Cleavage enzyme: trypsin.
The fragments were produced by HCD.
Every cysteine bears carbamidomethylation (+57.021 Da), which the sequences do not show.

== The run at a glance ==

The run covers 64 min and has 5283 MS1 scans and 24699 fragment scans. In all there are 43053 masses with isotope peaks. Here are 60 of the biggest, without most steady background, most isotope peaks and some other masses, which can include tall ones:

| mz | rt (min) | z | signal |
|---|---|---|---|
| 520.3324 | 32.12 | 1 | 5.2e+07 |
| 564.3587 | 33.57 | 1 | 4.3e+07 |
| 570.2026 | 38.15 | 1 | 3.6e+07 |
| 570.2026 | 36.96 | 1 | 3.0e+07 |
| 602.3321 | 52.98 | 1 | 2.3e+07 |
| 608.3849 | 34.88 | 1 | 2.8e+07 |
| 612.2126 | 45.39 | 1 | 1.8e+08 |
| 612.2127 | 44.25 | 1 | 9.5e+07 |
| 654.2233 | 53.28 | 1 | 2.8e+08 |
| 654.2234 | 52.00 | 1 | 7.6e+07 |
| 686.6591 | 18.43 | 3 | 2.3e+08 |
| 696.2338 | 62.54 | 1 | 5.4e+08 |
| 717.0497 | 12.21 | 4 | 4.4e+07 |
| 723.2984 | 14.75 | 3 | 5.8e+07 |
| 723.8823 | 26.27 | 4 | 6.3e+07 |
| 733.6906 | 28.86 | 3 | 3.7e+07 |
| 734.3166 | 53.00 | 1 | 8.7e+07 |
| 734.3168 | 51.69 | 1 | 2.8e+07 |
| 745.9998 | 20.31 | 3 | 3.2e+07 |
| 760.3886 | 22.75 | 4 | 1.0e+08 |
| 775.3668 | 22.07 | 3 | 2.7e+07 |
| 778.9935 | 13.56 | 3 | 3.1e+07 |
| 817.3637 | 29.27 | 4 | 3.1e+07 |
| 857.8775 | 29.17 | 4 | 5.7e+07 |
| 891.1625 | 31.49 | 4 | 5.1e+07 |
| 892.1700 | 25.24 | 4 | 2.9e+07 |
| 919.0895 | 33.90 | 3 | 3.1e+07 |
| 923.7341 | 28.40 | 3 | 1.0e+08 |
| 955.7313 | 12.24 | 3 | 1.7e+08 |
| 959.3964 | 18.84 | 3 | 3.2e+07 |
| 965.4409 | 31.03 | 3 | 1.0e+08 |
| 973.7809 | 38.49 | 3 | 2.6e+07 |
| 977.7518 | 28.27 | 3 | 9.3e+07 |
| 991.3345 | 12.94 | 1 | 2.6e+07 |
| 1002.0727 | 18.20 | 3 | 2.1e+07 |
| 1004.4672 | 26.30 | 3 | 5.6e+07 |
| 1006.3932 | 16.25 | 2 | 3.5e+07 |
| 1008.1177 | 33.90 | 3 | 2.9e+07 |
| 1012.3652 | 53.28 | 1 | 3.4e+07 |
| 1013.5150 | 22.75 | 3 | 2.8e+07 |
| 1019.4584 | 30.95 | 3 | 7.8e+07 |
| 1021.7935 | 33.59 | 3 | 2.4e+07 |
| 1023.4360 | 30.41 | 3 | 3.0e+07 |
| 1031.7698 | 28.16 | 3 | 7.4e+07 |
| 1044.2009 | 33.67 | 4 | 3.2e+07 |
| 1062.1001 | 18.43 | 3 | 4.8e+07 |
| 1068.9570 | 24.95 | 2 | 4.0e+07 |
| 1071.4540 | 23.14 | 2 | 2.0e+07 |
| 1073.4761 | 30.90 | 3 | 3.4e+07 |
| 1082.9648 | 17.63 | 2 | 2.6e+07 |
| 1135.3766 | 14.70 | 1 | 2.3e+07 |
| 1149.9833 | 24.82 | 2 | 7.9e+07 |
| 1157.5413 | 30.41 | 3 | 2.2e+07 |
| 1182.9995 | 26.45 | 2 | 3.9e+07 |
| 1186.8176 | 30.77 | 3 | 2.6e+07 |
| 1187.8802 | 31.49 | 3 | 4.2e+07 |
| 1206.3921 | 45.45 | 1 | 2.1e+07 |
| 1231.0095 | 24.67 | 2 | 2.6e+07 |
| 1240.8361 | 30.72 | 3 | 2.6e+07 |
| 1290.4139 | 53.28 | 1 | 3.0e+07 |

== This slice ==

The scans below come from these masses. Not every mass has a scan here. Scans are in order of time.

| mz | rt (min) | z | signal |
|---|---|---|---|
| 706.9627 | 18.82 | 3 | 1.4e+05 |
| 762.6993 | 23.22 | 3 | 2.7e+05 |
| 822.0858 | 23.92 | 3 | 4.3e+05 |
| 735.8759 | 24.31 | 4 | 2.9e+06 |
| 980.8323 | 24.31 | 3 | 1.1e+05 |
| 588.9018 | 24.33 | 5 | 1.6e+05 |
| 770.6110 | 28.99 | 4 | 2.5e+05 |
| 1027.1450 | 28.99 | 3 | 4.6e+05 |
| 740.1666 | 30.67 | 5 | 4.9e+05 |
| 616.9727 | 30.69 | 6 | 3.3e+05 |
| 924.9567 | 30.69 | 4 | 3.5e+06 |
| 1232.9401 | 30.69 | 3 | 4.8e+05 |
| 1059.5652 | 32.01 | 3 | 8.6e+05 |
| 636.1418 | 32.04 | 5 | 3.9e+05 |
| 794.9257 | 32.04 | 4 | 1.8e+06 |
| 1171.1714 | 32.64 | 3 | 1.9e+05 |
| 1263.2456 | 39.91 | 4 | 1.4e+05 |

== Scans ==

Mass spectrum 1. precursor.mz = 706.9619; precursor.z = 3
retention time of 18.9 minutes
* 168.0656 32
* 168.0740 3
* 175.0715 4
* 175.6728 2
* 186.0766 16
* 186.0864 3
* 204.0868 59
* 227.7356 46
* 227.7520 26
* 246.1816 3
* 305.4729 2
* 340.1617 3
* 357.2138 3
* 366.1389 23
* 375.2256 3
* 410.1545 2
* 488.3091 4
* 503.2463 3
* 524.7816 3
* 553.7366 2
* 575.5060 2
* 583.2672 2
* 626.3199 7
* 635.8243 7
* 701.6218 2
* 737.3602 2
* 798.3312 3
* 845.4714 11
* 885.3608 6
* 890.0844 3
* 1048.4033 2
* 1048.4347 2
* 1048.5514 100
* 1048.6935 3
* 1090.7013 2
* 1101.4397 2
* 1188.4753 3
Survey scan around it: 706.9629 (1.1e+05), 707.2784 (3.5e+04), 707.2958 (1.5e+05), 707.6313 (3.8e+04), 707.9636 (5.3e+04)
Top candidate: SSSQLGGNAESSESSETCSSK (0.90)
Ions assigned:
ion	m/z
y(7)+	798.3312
y(8)+	885.3608
y(10)+	1101.4397
y(11)+	1188.4753
b(2)+	175.0715
b(5)+	503.2463

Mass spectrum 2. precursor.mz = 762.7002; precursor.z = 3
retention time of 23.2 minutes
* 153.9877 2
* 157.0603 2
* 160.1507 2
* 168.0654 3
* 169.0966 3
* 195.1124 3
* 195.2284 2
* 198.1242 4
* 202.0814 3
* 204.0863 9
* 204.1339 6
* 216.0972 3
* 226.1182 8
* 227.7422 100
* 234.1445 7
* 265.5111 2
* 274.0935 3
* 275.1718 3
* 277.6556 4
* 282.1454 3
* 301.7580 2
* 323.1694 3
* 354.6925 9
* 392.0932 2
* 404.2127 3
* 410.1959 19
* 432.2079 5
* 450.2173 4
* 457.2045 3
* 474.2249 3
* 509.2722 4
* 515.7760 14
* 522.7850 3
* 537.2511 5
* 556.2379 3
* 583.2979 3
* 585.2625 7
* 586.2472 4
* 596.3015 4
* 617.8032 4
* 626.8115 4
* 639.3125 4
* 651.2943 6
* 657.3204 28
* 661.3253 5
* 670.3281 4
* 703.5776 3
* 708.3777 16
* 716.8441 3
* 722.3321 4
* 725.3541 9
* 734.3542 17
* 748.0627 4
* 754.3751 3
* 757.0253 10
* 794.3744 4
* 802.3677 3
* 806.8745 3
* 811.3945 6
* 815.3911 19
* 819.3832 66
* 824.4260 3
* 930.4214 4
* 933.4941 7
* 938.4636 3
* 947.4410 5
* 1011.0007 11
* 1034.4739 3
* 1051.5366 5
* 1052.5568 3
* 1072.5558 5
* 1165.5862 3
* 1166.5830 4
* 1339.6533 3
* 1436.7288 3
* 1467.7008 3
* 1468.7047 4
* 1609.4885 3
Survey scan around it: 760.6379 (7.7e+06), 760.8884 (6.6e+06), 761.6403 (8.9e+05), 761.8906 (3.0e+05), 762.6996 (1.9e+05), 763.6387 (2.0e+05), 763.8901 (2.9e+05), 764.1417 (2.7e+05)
Top candidate: KSDTPQPPSLNSSQPANSTDSK (0.99)
Ions assigned:
ion	m/z
y(2)+	234.1445
y(4)+	450.2173
y(5)+	537.2511
y(6)+	651.2943
y(7)+	722.3321
y(8)+	819.3832
y(8)++	410.1959
y(9)+	947.4410
y(9)++	474.2249
y(10)+	1034.4739
y(16)++	815.3911
b(4)+	432.2079
b(6)+	657.3204
b(7)+	754.3751
b(9)+	938.4636
b(10)+	1051.5366
b(11)+	1165.5862
b(11)++	583.2979
b(12)++	626.8115
b(13)+	1339.6533
b(13)++	670.3281
b(14)+	1467.7008
b(14)++	734.3542
y(9)-NH3+	930.4214
y(16)-NH3++	806.8745
b(2)-H2O+	198.1242
b(6)-H2O+	639.3125
b(12)-H2O++	617.8032
b(13)-H2O++	661.3253
b(14)-H2O++	725.3541
a(4)+	404.2127
p-NH3+++	757.0253
PA internal	169.0966
PP internal	195.1124
NS internal	202.0814
SQ internal	216.0972
PQ internal	226.1182
PPS internal	282.1454
PQP internal	323.1694
PPSLN internal	509.2722
PANSTD internal	586.2472
PPSLNS internal	596.3015
b(11)+ isotope	1166.5830
b(14)+ isotope	1468.7047

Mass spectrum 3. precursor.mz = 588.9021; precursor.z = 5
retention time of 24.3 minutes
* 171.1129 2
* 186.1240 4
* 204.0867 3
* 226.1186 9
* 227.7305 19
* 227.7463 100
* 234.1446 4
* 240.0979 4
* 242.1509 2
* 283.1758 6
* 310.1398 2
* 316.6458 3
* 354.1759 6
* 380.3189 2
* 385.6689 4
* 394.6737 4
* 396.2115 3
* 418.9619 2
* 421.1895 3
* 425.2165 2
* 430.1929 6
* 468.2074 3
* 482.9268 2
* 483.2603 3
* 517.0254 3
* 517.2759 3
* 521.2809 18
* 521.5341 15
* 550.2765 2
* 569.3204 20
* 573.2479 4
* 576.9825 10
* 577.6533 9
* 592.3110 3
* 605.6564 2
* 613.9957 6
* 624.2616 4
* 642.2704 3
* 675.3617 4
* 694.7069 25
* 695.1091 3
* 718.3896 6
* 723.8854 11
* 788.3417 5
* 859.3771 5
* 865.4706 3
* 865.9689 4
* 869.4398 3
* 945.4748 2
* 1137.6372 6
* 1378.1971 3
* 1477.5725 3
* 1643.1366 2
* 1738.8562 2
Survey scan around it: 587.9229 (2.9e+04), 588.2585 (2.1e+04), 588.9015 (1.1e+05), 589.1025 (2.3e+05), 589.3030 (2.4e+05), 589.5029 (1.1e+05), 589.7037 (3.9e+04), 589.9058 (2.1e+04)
Top candidate: QELDSSQAPQQPGKPPDPGRPTQPGLSK (0.90)
Ions assigned:
ion	m/z
y(2)+	234.1446
y(11)+	1137.6372
y(11)++	569.3204
y(13)++	675.3617
y(14)++	723.8854
y(14)+++	482.9268
y(17)+++	576.9825
y(20)+++	694.7069
y(21)+++	718.3896
b(5)+	573.2479
b(7)+	788.3417
b(8)+	859.3771
y(5)-H2O++	242.1509
b(2)-H2O+	240.0979
b(4)-H2O+	468.2074
b(6)-H2O+	642.2704
PGK internal	283.1758
PPD internal	310.1398
PQQ internal	354.1759
QAPQ internal	425.2165
PGKPPD internal	592.3110
y(14)+++ isotope	483.2603

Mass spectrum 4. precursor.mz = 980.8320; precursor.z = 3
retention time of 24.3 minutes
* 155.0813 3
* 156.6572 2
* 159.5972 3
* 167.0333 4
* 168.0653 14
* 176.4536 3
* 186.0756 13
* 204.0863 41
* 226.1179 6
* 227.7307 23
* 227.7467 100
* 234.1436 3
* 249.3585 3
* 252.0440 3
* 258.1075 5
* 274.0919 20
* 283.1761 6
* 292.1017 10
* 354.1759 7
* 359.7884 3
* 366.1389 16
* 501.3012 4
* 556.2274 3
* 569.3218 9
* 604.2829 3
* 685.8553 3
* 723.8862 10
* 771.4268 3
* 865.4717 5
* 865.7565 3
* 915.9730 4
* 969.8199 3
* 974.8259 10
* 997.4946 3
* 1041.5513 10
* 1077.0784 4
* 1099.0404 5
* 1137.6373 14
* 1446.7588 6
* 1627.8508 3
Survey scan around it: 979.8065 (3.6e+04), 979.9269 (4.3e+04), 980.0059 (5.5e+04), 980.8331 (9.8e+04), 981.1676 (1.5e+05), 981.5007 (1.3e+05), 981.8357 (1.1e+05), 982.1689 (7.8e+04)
Same neutral mass as scan 3, in a different charge state and at about the same time. The peaks in common include that scan's y(2)+, y(11)+, y(11)++ and y(14)++.
Top candidate: QELDSSQAPQQPGKPPDPGRPTQPGLSK (0.90)
Ions assigned:
ion	m/z
y(2)+	234.1436
y(5)+	501.3012
y(11)+	1137.6373
y(11)++	569.3218
y(14)+	1446.7588
y(14)++	723.8862
y(20)++	1041.5513
y(21)++	1077.0784
b(2)+	258.1075
b(5)-NH3+	556.2274
p-H2O+++	974.8259
PGK internal	283.1761
PQQ internal	354.1759

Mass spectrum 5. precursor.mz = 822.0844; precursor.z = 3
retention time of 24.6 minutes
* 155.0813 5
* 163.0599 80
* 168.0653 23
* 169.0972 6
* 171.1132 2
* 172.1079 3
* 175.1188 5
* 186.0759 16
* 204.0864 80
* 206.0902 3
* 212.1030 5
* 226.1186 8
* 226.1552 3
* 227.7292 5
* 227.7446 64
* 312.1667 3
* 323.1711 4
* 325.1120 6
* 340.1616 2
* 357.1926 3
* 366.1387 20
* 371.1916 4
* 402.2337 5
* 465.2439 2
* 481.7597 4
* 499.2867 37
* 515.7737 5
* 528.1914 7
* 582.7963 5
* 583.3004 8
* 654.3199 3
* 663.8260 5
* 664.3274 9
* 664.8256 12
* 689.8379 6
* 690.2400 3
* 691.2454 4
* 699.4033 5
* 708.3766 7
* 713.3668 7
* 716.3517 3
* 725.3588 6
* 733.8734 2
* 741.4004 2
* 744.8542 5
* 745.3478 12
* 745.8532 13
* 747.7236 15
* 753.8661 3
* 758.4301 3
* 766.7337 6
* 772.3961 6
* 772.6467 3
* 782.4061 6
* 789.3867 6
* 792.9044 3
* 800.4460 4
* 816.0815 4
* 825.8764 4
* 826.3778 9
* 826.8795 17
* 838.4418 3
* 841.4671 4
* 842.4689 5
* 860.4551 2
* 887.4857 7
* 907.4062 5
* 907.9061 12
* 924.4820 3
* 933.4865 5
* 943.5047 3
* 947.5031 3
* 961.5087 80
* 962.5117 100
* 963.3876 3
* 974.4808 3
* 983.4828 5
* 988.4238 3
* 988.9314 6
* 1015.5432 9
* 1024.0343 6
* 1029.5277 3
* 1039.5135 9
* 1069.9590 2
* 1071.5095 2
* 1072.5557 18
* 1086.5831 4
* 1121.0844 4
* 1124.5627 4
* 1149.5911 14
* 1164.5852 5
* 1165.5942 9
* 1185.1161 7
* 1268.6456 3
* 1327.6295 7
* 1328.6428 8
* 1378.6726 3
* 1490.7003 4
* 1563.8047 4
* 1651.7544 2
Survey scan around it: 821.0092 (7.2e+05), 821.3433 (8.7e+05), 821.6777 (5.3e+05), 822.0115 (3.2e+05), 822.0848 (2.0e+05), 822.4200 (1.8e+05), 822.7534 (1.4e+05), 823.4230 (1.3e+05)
Top candidate: KTGSPGGPGVGGSPGGGAAGASTSLPPSAK (0.90)
Ions assigned:
ion	m/z
y(4)+	402.2337
y(5)+	499.2867
y(7)+	699.4033
y(8)+	800.4460
y(9)+	887.4857
y(11)+	1015.5432
y(12)+	1086.5831
y(17)++	713.3668
b(10)+	838.4418
b(13)+	1039.5135
b(17)++	654.3199
b(18)+	1378.6726
b(18)++	689.8379
b(19)++	725.3588
b(20)++	753.8661
b(21)++	789.3867
b(25)++	983.4828
b(19)-H2O++	716.3517
b(20)-H2O++	744.8542
b(20)-NH3++	745.3478
b(25)-H2O++	974.4808
p-H2O+++	816.0815
b(20)-NH3++ isotope	745.8532

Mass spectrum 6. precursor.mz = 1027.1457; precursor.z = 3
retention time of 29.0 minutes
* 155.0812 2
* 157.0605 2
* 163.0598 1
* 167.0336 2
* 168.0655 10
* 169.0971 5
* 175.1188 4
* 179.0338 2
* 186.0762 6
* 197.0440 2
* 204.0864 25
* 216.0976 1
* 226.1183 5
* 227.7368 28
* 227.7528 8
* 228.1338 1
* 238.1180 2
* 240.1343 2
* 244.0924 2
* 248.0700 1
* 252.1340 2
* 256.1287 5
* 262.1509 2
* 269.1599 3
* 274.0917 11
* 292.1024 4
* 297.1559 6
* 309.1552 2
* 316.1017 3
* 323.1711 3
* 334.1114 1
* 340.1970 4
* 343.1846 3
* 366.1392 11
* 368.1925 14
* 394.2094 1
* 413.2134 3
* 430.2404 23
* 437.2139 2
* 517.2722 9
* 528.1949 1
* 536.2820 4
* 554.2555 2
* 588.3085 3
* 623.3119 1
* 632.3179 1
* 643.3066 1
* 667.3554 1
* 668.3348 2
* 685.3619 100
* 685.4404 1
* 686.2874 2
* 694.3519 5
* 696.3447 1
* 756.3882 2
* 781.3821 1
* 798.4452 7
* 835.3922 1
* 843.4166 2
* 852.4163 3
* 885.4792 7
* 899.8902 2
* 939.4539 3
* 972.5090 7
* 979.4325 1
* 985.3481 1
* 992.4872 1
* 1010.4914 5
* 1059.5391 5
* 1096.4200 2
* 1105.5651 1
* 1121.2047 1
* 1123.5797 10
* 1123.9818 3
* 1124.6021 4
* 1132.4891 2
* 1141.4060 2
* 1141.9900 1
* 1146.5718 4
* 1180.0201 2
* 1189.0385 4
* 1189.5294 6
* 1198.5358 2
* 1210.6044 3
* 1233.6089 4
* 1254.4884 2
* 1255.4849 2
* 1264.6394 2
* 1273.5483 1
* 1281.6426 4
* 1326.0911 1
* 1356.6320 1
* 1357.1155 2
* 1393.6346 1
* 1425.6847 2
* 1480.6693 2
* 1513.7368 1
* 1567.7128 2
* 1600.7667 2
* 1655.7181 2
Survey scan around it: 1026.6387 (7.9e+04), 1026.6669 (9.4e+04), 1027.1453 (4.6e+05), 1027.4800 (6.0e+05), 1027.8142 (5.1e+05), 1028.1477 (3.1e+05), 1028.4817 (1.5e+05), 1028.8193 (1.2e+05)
Top candidate: GPAAAPASASASALSAGSSSSCSSSSSLPASPASR (0.99)
Ions assigned:
ion	m/z
y(1)+	175.1188
y(2)+	262.1509
y(4)+	430.2404
y(5)+	517.2722
y(6)+	588.3085
y(7)+	685.3619
y(7)++	343.1846
y(8)+	798.4452
y(9)+	885.4792
y(10)+	972.5090
y(11)+	1059.5391
y(12)+	1146.5718
y(13)+	1233.6089
y(14)+	1393.6346
y(15)+	1480.6693
y(16)+	1567.7128
y(19)++	899.8902
y(30)++	1356.6320
b(2)+	155.0812
b(3)+	226.1183
b(4)+	297.1559
b(5)+	368.1925
b(7)+	536.2820
b(8)+	623.3119
b(9)+	694.3519
b(10)+	781.3821
b(11)+	852.4163
b(12)+	939.4539
b(13)+	1010.4914
b(14)+	1123.5797
b(15)+	1210.6044
b(16)+	1281.6426
b(18)+	1425.6847
y(4)-NH3+	413.2134
y(7)-H2O+	667.3554
y(7)-NH3+	668.3348
b(13)-H2O+	992.4872
b(14)-H2O+	1105.5651
a(4)+	269.1599
a(5)+	340.1970
PA internal	169.0971
SAG internal	216.0976
PAS-H2O internal	238.1180
PAA internal	240.1343
SC internal	248.0700
PAS internal	256.1287

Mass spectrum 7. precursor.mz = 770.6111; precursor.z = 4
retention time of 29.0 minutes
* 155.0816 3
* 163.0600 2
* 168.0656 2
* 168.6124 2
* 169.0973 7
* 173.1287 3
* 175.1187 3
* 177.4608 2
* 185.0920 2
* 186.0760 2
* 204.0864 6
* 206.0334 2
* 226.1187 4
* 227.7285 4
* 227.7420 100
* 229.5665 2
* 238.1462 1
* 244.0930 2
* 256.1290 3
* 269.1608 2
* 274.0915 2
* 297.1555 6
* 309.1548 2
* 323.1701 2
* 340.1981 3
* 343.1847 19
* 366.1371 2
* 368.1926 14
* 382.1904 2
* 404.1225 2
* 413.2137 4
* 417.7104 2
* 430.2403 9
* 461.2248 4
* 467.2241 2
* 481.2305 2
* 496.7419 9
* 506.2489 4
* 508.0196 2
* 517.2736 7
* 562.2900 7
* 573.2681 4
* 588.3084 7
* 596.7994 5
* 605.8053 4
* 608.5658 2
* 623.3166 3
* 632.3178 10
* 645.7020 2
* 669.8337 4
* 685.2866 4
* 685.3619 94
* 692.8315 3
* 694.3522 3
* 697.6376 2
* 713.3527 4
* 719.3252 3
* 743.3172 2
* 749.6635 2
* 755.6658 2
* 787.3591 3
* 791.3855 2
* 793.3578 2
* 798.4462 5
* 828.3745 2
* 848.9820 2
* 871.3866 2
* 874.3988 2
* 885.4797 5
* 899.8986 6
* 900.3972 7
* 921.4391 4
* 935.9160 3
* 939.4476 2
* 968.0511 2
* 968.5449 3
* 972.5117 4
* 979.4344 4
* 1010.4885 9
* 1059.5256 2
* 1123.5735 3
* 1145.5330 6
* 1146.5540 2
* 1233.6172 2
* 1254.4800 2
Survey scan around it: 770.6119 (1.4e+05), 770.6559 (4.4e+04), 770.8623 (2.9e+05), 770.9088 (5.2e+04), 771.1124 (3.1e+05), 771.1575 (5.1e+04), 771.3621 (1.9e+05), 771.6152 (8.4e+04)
Same neutral mass as scan 6, at another charge and at about the same time. Shared peaks include that scan's y(6)+, y(7)+, y(7)++, y(8)+, y(9)+, y(10)+, y(13)+ and y(19)++.
Top candidate: GPAAAPASASASALSAGSSSSCSSSSSLPASPASR (0.99)
Ions assigned:
ion	m/z
y(1)+	175.1187
y(4)+	430.2403
y(5)+	517.2736
y(6)+	588.3084
y(7)+	685.3619
y(7)++	343.1847
y(8)+	798.4462
y(9)+	885.4797
y(10)+	972.5117
y(13)+	1233.6172
y(18)++	871.3866
y(19)++	899.8986
b(2)+	155.0816
b(3)+	226.1187
b(4)+	297.1555
b(5)+	368.1926
b(8)+	623.3166
b(9)+	694.3522
b(12)+	939.4476
b(13)+	1010.4885
b(14)+	1123.5735
y(4)-NH3+	413.2137
b(12)-H2O+	921.4391
a(4)+	269.1608
a(5)+	340.1981
PA internal	169.0973
SP internal	185.0920
PAS internal	256.1290
y(19)++ isotope	900.3972

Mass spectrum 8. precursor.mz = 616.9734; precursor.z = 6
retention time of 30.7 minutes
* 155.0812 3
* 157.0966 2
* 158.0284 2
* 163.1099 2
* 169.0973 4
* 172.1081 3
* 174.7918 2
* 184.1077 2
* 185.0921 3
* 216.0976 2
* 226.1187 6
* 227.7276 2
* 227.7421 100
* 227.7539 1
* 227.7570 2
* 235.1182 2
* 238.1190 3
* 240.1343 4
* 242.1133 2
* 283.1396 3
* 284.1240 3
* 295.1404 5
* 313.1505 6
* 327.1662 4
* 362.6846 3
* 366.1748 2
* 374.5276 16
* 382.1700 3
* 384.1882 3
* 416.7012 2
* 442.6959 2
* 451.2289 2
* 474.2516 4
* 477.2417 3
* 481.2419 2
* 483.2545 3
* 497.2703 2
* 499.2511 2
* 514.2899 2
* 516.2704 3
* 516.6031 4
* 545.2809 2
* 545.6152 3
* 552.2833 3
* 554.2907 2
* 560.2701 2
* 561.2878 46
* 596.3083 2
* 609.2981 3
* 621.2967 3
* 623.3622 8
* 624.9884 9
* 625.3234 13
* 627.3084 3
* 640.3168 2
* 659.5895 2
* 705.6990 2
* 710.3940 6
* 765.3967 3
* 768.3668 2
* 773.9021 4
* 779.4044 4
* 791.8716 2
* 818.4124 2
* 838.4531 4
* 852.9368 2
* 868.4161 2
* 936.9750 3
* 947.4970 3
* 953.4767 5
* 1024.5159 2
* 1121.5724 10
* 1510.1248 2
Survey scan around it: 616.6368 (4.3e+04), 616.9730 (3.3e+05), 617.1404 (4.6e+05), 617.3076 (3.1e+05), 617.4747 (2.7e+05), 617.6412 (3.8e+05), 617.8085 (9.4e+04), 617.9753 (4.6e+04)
Top candidate: GSPGSIQGTTCPGTQLGPQPAASPSQLPADQSPHTLR (0.90)
Ions assigned:
ion	m/z
y(5)+	623.3622
y(6)+	710.3940
y(7)+	838.4531
y(8)+	953.4767
y(8)++	477.2417
y(9)+	1024.5159
y(10)+	1121.5724
y(10)++	561.2878
y(10)+++	374.5276
y(14)++	773.9021
y(14)+++	516.2704
y(15)+++	545.2809
y(16)++	852.9368
y(18)++	936.9750
y(18)+++	624.9884
b(3)+	242.1133
b(6)+	499.2511
b(7)+	627.3084
y(10)-H2O++	552.2833
b(6)-H2O+	481.2419
b(7)-H2O+	609.2981
b(10)-H2O+	868.4161
PAA internal	240.1343
GPQ internal	283.1396
PAD internal	284.1240
PSQ-H2O internal	295.1404
PSQ internal	313.1505
PAAS internal	327.1662
PGTQ internal	384.1882
PGSIQ internal	483.2545
PGTQL internal	497.2703
PGTQLG internal	554.2907
y(14)+++ isotope	516.6031
y(15)+++ isotope	545.6152
y(18)+++ isotope	625.3234

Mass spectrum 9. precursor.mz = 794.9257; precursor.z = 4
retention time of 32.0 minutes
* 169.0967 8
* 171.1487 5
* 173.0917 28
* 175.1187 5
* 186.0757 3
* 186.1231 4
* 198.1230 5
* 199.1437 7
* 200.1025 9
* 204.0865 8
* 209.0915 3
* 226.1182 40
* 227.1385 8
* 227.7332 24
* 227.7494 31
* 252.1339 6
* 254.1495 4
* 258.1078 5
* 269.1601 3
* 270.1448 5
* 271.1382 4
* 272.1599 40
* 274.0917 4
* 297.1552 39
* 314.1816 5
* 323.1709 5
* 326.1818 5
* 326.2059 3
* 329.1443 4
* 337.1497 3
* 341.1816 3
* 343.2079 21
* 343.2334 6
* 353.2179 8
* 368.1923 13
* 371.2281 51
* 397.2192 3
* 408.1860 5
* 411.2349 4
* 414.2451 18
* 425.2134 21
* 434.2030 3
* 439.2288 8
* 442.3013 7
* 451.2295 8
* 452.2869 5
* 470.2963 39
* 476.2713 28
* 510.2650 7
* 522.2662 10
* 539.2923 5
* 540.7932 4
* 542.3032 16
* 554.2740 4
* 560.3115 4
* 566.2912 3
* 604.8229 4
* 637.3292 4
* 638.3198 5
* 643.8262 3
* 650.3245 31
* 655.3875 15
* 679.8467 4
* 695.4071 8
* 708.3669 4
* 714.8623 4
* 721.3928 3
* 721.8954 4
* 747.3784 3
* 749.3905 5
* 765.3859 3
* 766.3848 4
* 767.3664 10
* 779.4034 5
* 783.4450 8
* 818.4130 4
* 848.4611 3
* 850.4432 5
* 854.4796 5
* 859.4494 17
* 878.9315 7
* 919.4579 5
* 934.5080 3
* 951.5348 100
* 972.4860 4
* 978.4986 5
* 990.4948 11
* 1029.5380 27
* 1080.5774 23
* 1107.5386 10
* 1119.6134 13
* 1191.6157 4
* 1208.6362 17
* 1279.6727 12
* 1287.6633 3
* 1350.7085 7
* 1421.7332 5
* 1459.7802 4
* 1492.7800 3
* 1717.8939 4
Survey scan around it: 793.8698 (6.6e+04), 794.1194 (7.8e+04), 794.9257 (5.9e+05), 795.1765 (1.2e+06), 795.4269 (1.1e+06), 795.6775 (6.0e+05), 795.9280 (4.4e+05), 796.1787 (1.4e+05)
Top candidate: TAVVVPQPQAQPATAPQAAAAQEPAQIQAPAR (0.99)
Ions assigned:
ion	m/z
y(1)+	175.1187
y(3)+	343.2079
y(4)+	414.2451
y(5)+	542.3032
y(6)+	655.3875
y(7)+	783.4450
y(8)+	854.4796
y(9)+	951.5348
y(9)++	476.2713
y(10)+	1080.5774
y(10)++	540.7932
y(11)+	1208.6362
y(11)++	604.8229
y(12)+	1279.6727
y(13)+	1350.7085
y(15)+	1492.7800
y(17)+	1717.8939
y(17)++	859.4494
y(21)++	1029.5380
b(2)+	173.0917
b(3)+	272.1599
b(4)+	371.2281
b(5)+	470.2963
b(7)+	695.4071
b(11)+	1119.6134
b(15)+	1459.7802
y(3)-NH3+	326.1818
y(4)-NH3+	397.2192
y(9)-NH3+	934.5080
y(11)-NH3+	1191.6157
y(17)-H2O++	850.4432
b(3)-H2O+	254.1495
b(4)-H2O+	353.2179
b(5)-H2O+	452.2869
a(4)+	343.2334
a(5)+	442.3013
PA internal	169.0967
VV-CO internal	171.1487
PQ-CO internal	198.1230
VV internal	199.1437
QA internal	200.1025
PQ internal	226.1182
PAT-H2O internal	252.1339
QE internal	258.1078
PAT internal	270.1448
QAA internal	271.1382
PQA internal	297.1552
PQP internal	323.1709
AQE internal	329.1443
PATA internal	341.1816
AQPA internal	368.1923
QPQA internal	425.2134
PQAAA internal	439.2288
PQPQ internal	451.2295
PQAAAA internal	510.2650
PQPQA internal	522.2662
PATAPQ internal	566.2912
PQPQAQ internal	650.3245

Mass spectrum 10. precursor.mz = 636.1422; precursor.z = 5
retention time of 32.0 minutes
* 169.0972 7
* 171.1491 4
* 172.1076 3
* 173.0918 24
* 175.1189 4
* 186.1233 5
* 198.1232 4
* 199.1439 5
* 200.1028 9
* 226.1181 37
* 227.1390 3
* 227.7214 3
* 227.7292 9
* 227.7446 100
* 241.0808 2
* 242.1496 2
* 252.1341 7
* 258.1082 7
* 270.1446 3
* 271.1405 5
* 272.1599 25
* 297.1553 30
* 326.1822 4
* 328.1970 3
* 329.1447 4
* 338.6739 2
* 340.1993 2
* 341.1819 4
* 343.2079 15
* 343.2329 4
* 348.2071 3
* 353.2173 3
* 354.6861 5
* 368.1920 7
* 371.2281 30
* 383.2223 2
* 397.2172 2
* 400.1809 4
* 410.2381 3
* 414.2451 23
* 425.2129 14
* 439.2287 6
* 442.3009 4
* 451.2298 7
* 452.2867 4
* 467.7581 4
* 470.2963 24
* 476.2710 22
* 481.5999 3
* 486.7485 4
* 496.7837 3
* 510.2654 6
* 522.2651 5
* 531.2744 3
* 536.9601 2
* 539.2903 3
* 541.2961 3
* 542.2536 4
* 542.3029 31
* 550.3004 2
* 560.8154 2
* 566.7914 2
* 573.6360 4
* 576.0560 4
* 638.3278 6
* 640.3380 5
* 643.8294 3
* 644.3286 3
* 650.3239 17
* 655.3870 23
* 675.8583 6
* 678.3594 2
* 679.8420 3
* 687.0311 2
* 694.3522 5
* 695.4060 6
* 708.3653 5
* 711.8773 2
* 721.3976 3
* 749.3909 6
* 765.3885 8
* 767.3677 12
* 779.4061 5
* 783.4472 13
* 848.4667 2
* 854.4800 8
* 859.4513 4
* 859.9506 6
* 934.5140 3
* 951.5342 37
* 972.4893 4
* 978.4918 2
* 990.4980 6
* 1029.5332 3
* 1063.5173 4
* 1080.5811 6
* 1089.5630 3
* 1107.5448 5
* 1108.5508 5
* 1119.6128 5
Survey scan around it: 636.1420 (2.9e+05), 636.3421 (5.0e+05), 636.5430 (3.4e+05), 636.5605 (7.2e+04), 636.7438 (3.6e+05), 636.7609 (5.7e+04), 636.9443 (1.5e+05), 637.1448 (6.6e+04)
The same neutral mass as scan 9, at another charge and at about the same time. Recurring here: scan 9's y(6)+, y(7)+, y(8)+, y(9)+, y(9)++, y(10)+, y(17)++ and y(21)++.
Top candidate: TAVVVPQPQAQPATAPQAAAAQEPAQIQAPAR (0.99)
Ions assigned:
ion	m/z
y(1)+	175.1189
y(3)+	343.2079
y(3)++	172.1076
y(4)+	414.2451
y(5)+	542.3029
y(6)+	655.3870
y(6)++	328.1970
y(7)+	783.4472
y(8)+	854.4800
y(9)+	951.5342
y(9)++	476.2710
y(10)+	1080.5811
y(12)++	640.3380
y(13)++	675.8583
y(17)++	859.4513
y(21)++	1029.5332
b(2)+	173.0918
b(3)+	272.1599
b(4)+	371.2281
b(5)+	470.2963
b(7)+	695.4060
b(11)+	1119.6128
y(3)-NH3+	326.1822
y(4)-NH3+	397.2172
y(9)-NH3+	934.5140
y(9)-NH3++	467.7581
y(20)-NH3++	972.4893
b(4)-H2O+	353.2173
b(5)-H2O+	452.2867
a(4)+	343.2329
a(5)+	442.3009
PA internal	169.0972
VV-CO internal	171.1491
PQ-CO internal	198.1232
VV internal	199.1439
QA internal	200.1028
PQ internal	226.1181
QI internal	242.1496
PAT-H2O internal	252.1341
QE internal	258.1082
PAT internal	270.1446
QAA internal	271.1405
PQA internal	297.1553
AQE internal	329.1447
PATA internal	341.1819
AQPA internal	368.1920
AAQE internal	400.1809
PAQI internal	410.2381
QPQA internal	425.2129
PQAAA internal	439.2287
PQPQ internal	451.2298
PQAAAA internal	510.2654
PQPQA internal	522.2651
PQPQAQ internal	650.3239
y(17)++ isotope	859.9506

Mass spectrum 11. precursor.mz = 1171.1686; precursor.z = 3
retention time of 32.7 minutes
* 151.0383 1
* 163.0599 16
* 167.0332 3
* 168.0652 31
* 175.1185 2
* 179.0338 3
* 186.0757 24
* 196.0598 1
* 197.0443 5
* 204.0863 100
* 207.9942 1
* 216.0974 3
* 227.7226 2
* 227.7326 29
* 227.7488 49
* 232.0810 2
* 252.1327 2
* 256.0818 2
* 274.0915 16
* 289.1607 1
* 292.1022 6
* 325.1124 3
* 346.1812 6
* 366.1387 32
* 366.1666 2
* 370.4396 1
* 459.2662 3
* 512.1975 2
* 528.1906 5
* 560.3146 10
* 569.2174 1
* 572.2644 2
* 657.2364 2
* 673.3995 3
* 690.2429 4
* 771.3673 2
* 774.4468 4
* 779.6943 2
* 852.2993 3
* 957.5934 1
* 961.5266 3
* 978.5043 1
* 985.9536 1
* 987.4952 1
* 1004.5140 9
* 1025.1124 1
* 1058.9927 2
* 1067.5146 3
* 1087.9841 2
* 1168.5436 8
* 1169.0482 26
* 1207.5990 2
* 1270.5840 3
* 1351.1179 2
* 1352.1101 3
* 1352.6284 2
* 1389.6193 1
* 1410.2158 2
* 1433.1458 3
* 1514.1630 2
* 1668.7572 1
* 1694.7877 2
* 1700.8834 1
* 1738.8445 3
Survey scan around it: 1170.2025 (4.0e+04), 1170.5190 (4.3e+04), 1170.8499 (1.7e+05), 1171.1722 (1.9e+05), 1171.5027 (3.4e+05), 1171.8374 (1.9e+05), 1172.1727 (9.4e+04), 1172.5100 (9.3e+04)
Top candidate: TNVDAAAQCQNWTITLGNR carrying about 1378 Da of N-glycan of unsettled composition (0.90)
Ions assigned:
ion	m/z
y(1)+	175.1185
y(2)+	289.1607
y(3)+	346.1812
y(4)+	459.2662
y(5)+	560.3146
y(6)+	673.3995
y(7)+	774.4468
b(2)+	216.0974
b(6)+	572.2644
b(8)+	771.3673
HexNAc-2H2O	168.0652
HexNAc-H2O	186.0757
HexNAc	204.0863
HexHexNAc	366.1387
Hex2HexNAc	528.1906
Y1++	1168.5436
Y3++	1351.1179

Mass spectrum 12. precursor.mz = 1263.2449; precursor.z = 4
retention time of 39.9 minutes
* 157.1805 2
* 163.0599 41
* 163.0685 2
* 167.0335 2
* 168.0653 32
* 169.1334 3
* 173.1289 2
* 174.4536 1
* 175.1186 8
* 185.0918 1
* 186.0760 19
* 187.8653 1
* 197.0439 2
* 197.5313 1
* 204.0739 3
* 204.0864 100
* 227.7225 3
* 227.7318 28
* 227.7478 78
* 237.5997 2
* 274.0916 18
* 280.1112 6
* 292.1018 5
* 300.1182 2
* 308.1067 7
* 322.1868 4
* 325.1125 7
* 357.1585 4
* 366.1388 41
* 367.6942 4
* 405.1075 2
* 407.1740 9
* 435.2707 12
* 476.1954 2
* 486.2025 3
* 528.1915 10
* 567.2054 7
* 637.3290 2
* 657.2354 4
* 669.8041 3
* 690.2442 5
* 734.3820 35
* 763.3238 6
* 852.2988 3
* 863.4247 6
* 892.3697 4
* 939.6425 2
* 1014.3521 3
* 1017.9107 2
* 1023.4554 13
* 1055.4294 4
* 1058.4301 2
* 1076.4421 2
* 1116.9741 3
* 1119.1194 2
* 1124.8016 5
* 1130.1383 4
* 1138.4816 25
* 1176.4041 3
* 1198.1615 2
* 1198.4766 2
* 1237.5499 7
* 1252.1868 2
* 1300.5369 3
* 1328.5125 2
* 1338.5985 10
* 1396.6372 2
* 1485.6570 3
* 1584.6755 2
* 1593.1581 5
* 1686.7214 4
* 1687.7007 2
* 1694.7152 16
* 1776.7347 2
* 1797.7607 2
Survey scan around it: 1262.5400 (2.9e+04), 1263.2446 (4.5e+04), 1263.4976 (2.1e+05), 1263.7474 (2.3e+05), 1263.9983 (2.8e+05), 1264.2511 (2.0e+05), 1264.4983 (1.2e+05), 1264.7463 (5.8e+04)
Top candidate: CFVCPVEYNNDTNSFTVDCEPSDLFR plus an N-glycan near 1865 Da; its composition is open (0.90)
Ions assigned:
ion	m/z
y(1)+	175.1186
y(2)+	322.1868
y(3)+	435.2707
y(5)+	637.3290
y(6)+	734.3820
y(6)++	367.6942
y(7)+	863.4247
y(8)+	1023.4554
y(9)+	1138.4816
y(10)+	1237.5499
y(11)+	1338.5985
y(11)++	669.8041
y(12)+	1485.6570
b(2)+	308.1067
b(3)+	407.1740
b(4)+	567.2054
b(6)+	763.3238
b(7)+	892.3697
b(8)+	1055.4294
a(2)+	280.1112
HexNAc-2H2O	168.0653
HexNAc-H2O	186.0760
HexNAc	204.0864
HexHexNAc	366.1388
Hex2HexNAc	528.1915
Y1+++	1130.1383
Y0++	1593.1581
Y1++	1694.7152
PS internal	185.0918
PSD internal	300.1182
VCP internal	357.1585
DCE internal	405.1075
CPVE internal	486.2025

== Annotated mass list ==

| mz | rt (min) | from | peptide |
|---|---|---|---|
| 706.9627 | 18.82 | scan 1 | SSSQLGGNAESSESSETCSSK |
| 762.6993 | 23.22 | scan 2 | KSDTPQPPSLNSSQPANSTDSK |
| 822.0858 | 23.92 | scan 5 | KTGSPGGPGVGGSPGGGAAGASTSLPPSAK |
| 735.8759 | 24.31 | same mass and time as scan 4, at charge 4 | QELDSSQAPQQPGKPPDPGRPTQPGLSK |
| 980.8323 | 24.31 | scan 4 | QELDSSQAPQQPGKPPDPGRPTQPGLSK |
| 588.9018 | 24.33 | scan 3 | QELDSSQAPQQPGKPPDPGRPTQPGLSK |
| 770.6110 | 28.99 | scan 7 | GPAAAPASASASALSAGSSSSCSSSSSLPASPASR |
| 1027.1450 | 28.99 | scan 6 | GPAAAPASASASALSAGSSSSCSSSSSLPASPASR |
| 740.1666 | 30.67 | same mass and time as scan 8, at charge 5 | GSPGSIQGTTCPGTQLGPQPAASPSQLPADQSPHTLR |
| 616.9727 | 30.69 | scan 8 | GSPGSIQGTTCPGTQLGPQPAASPSQLPADQSPHTLR |
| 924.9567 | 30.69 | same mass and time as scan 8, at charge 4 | GSPGSIQGTTCPGTQLGPQPAASPSQLPADQSPHTLR |
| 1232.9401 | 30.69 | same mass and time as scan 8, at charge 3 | GSPGSIQGTTCPGTQLGPQPAASPSQLPADQSPHTLR |
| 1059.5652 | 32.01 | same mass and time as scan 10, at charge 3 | TAVVVPQPQAQPATAPQAAAAQEPAQIQAPAR |
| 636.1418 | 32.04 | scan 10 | TAVVVPQPQAQPATAPQAAAAQEPAQIQAPAR |
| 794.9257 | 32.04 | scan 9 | TAVVVPQPQAQPATAPQAAAAQEPAQIQAPAR |
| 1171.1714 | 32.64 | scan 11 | TNVDAAAQCQNWTITLGNR, glycosylated (about 1378 Da of glycan, composition uncertain) |
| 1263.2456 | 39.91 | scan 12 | CFVCPVEYNNDTNSFTVDCEPSDLFR carrying about 1865 Da of N-glycan of unsettled composition |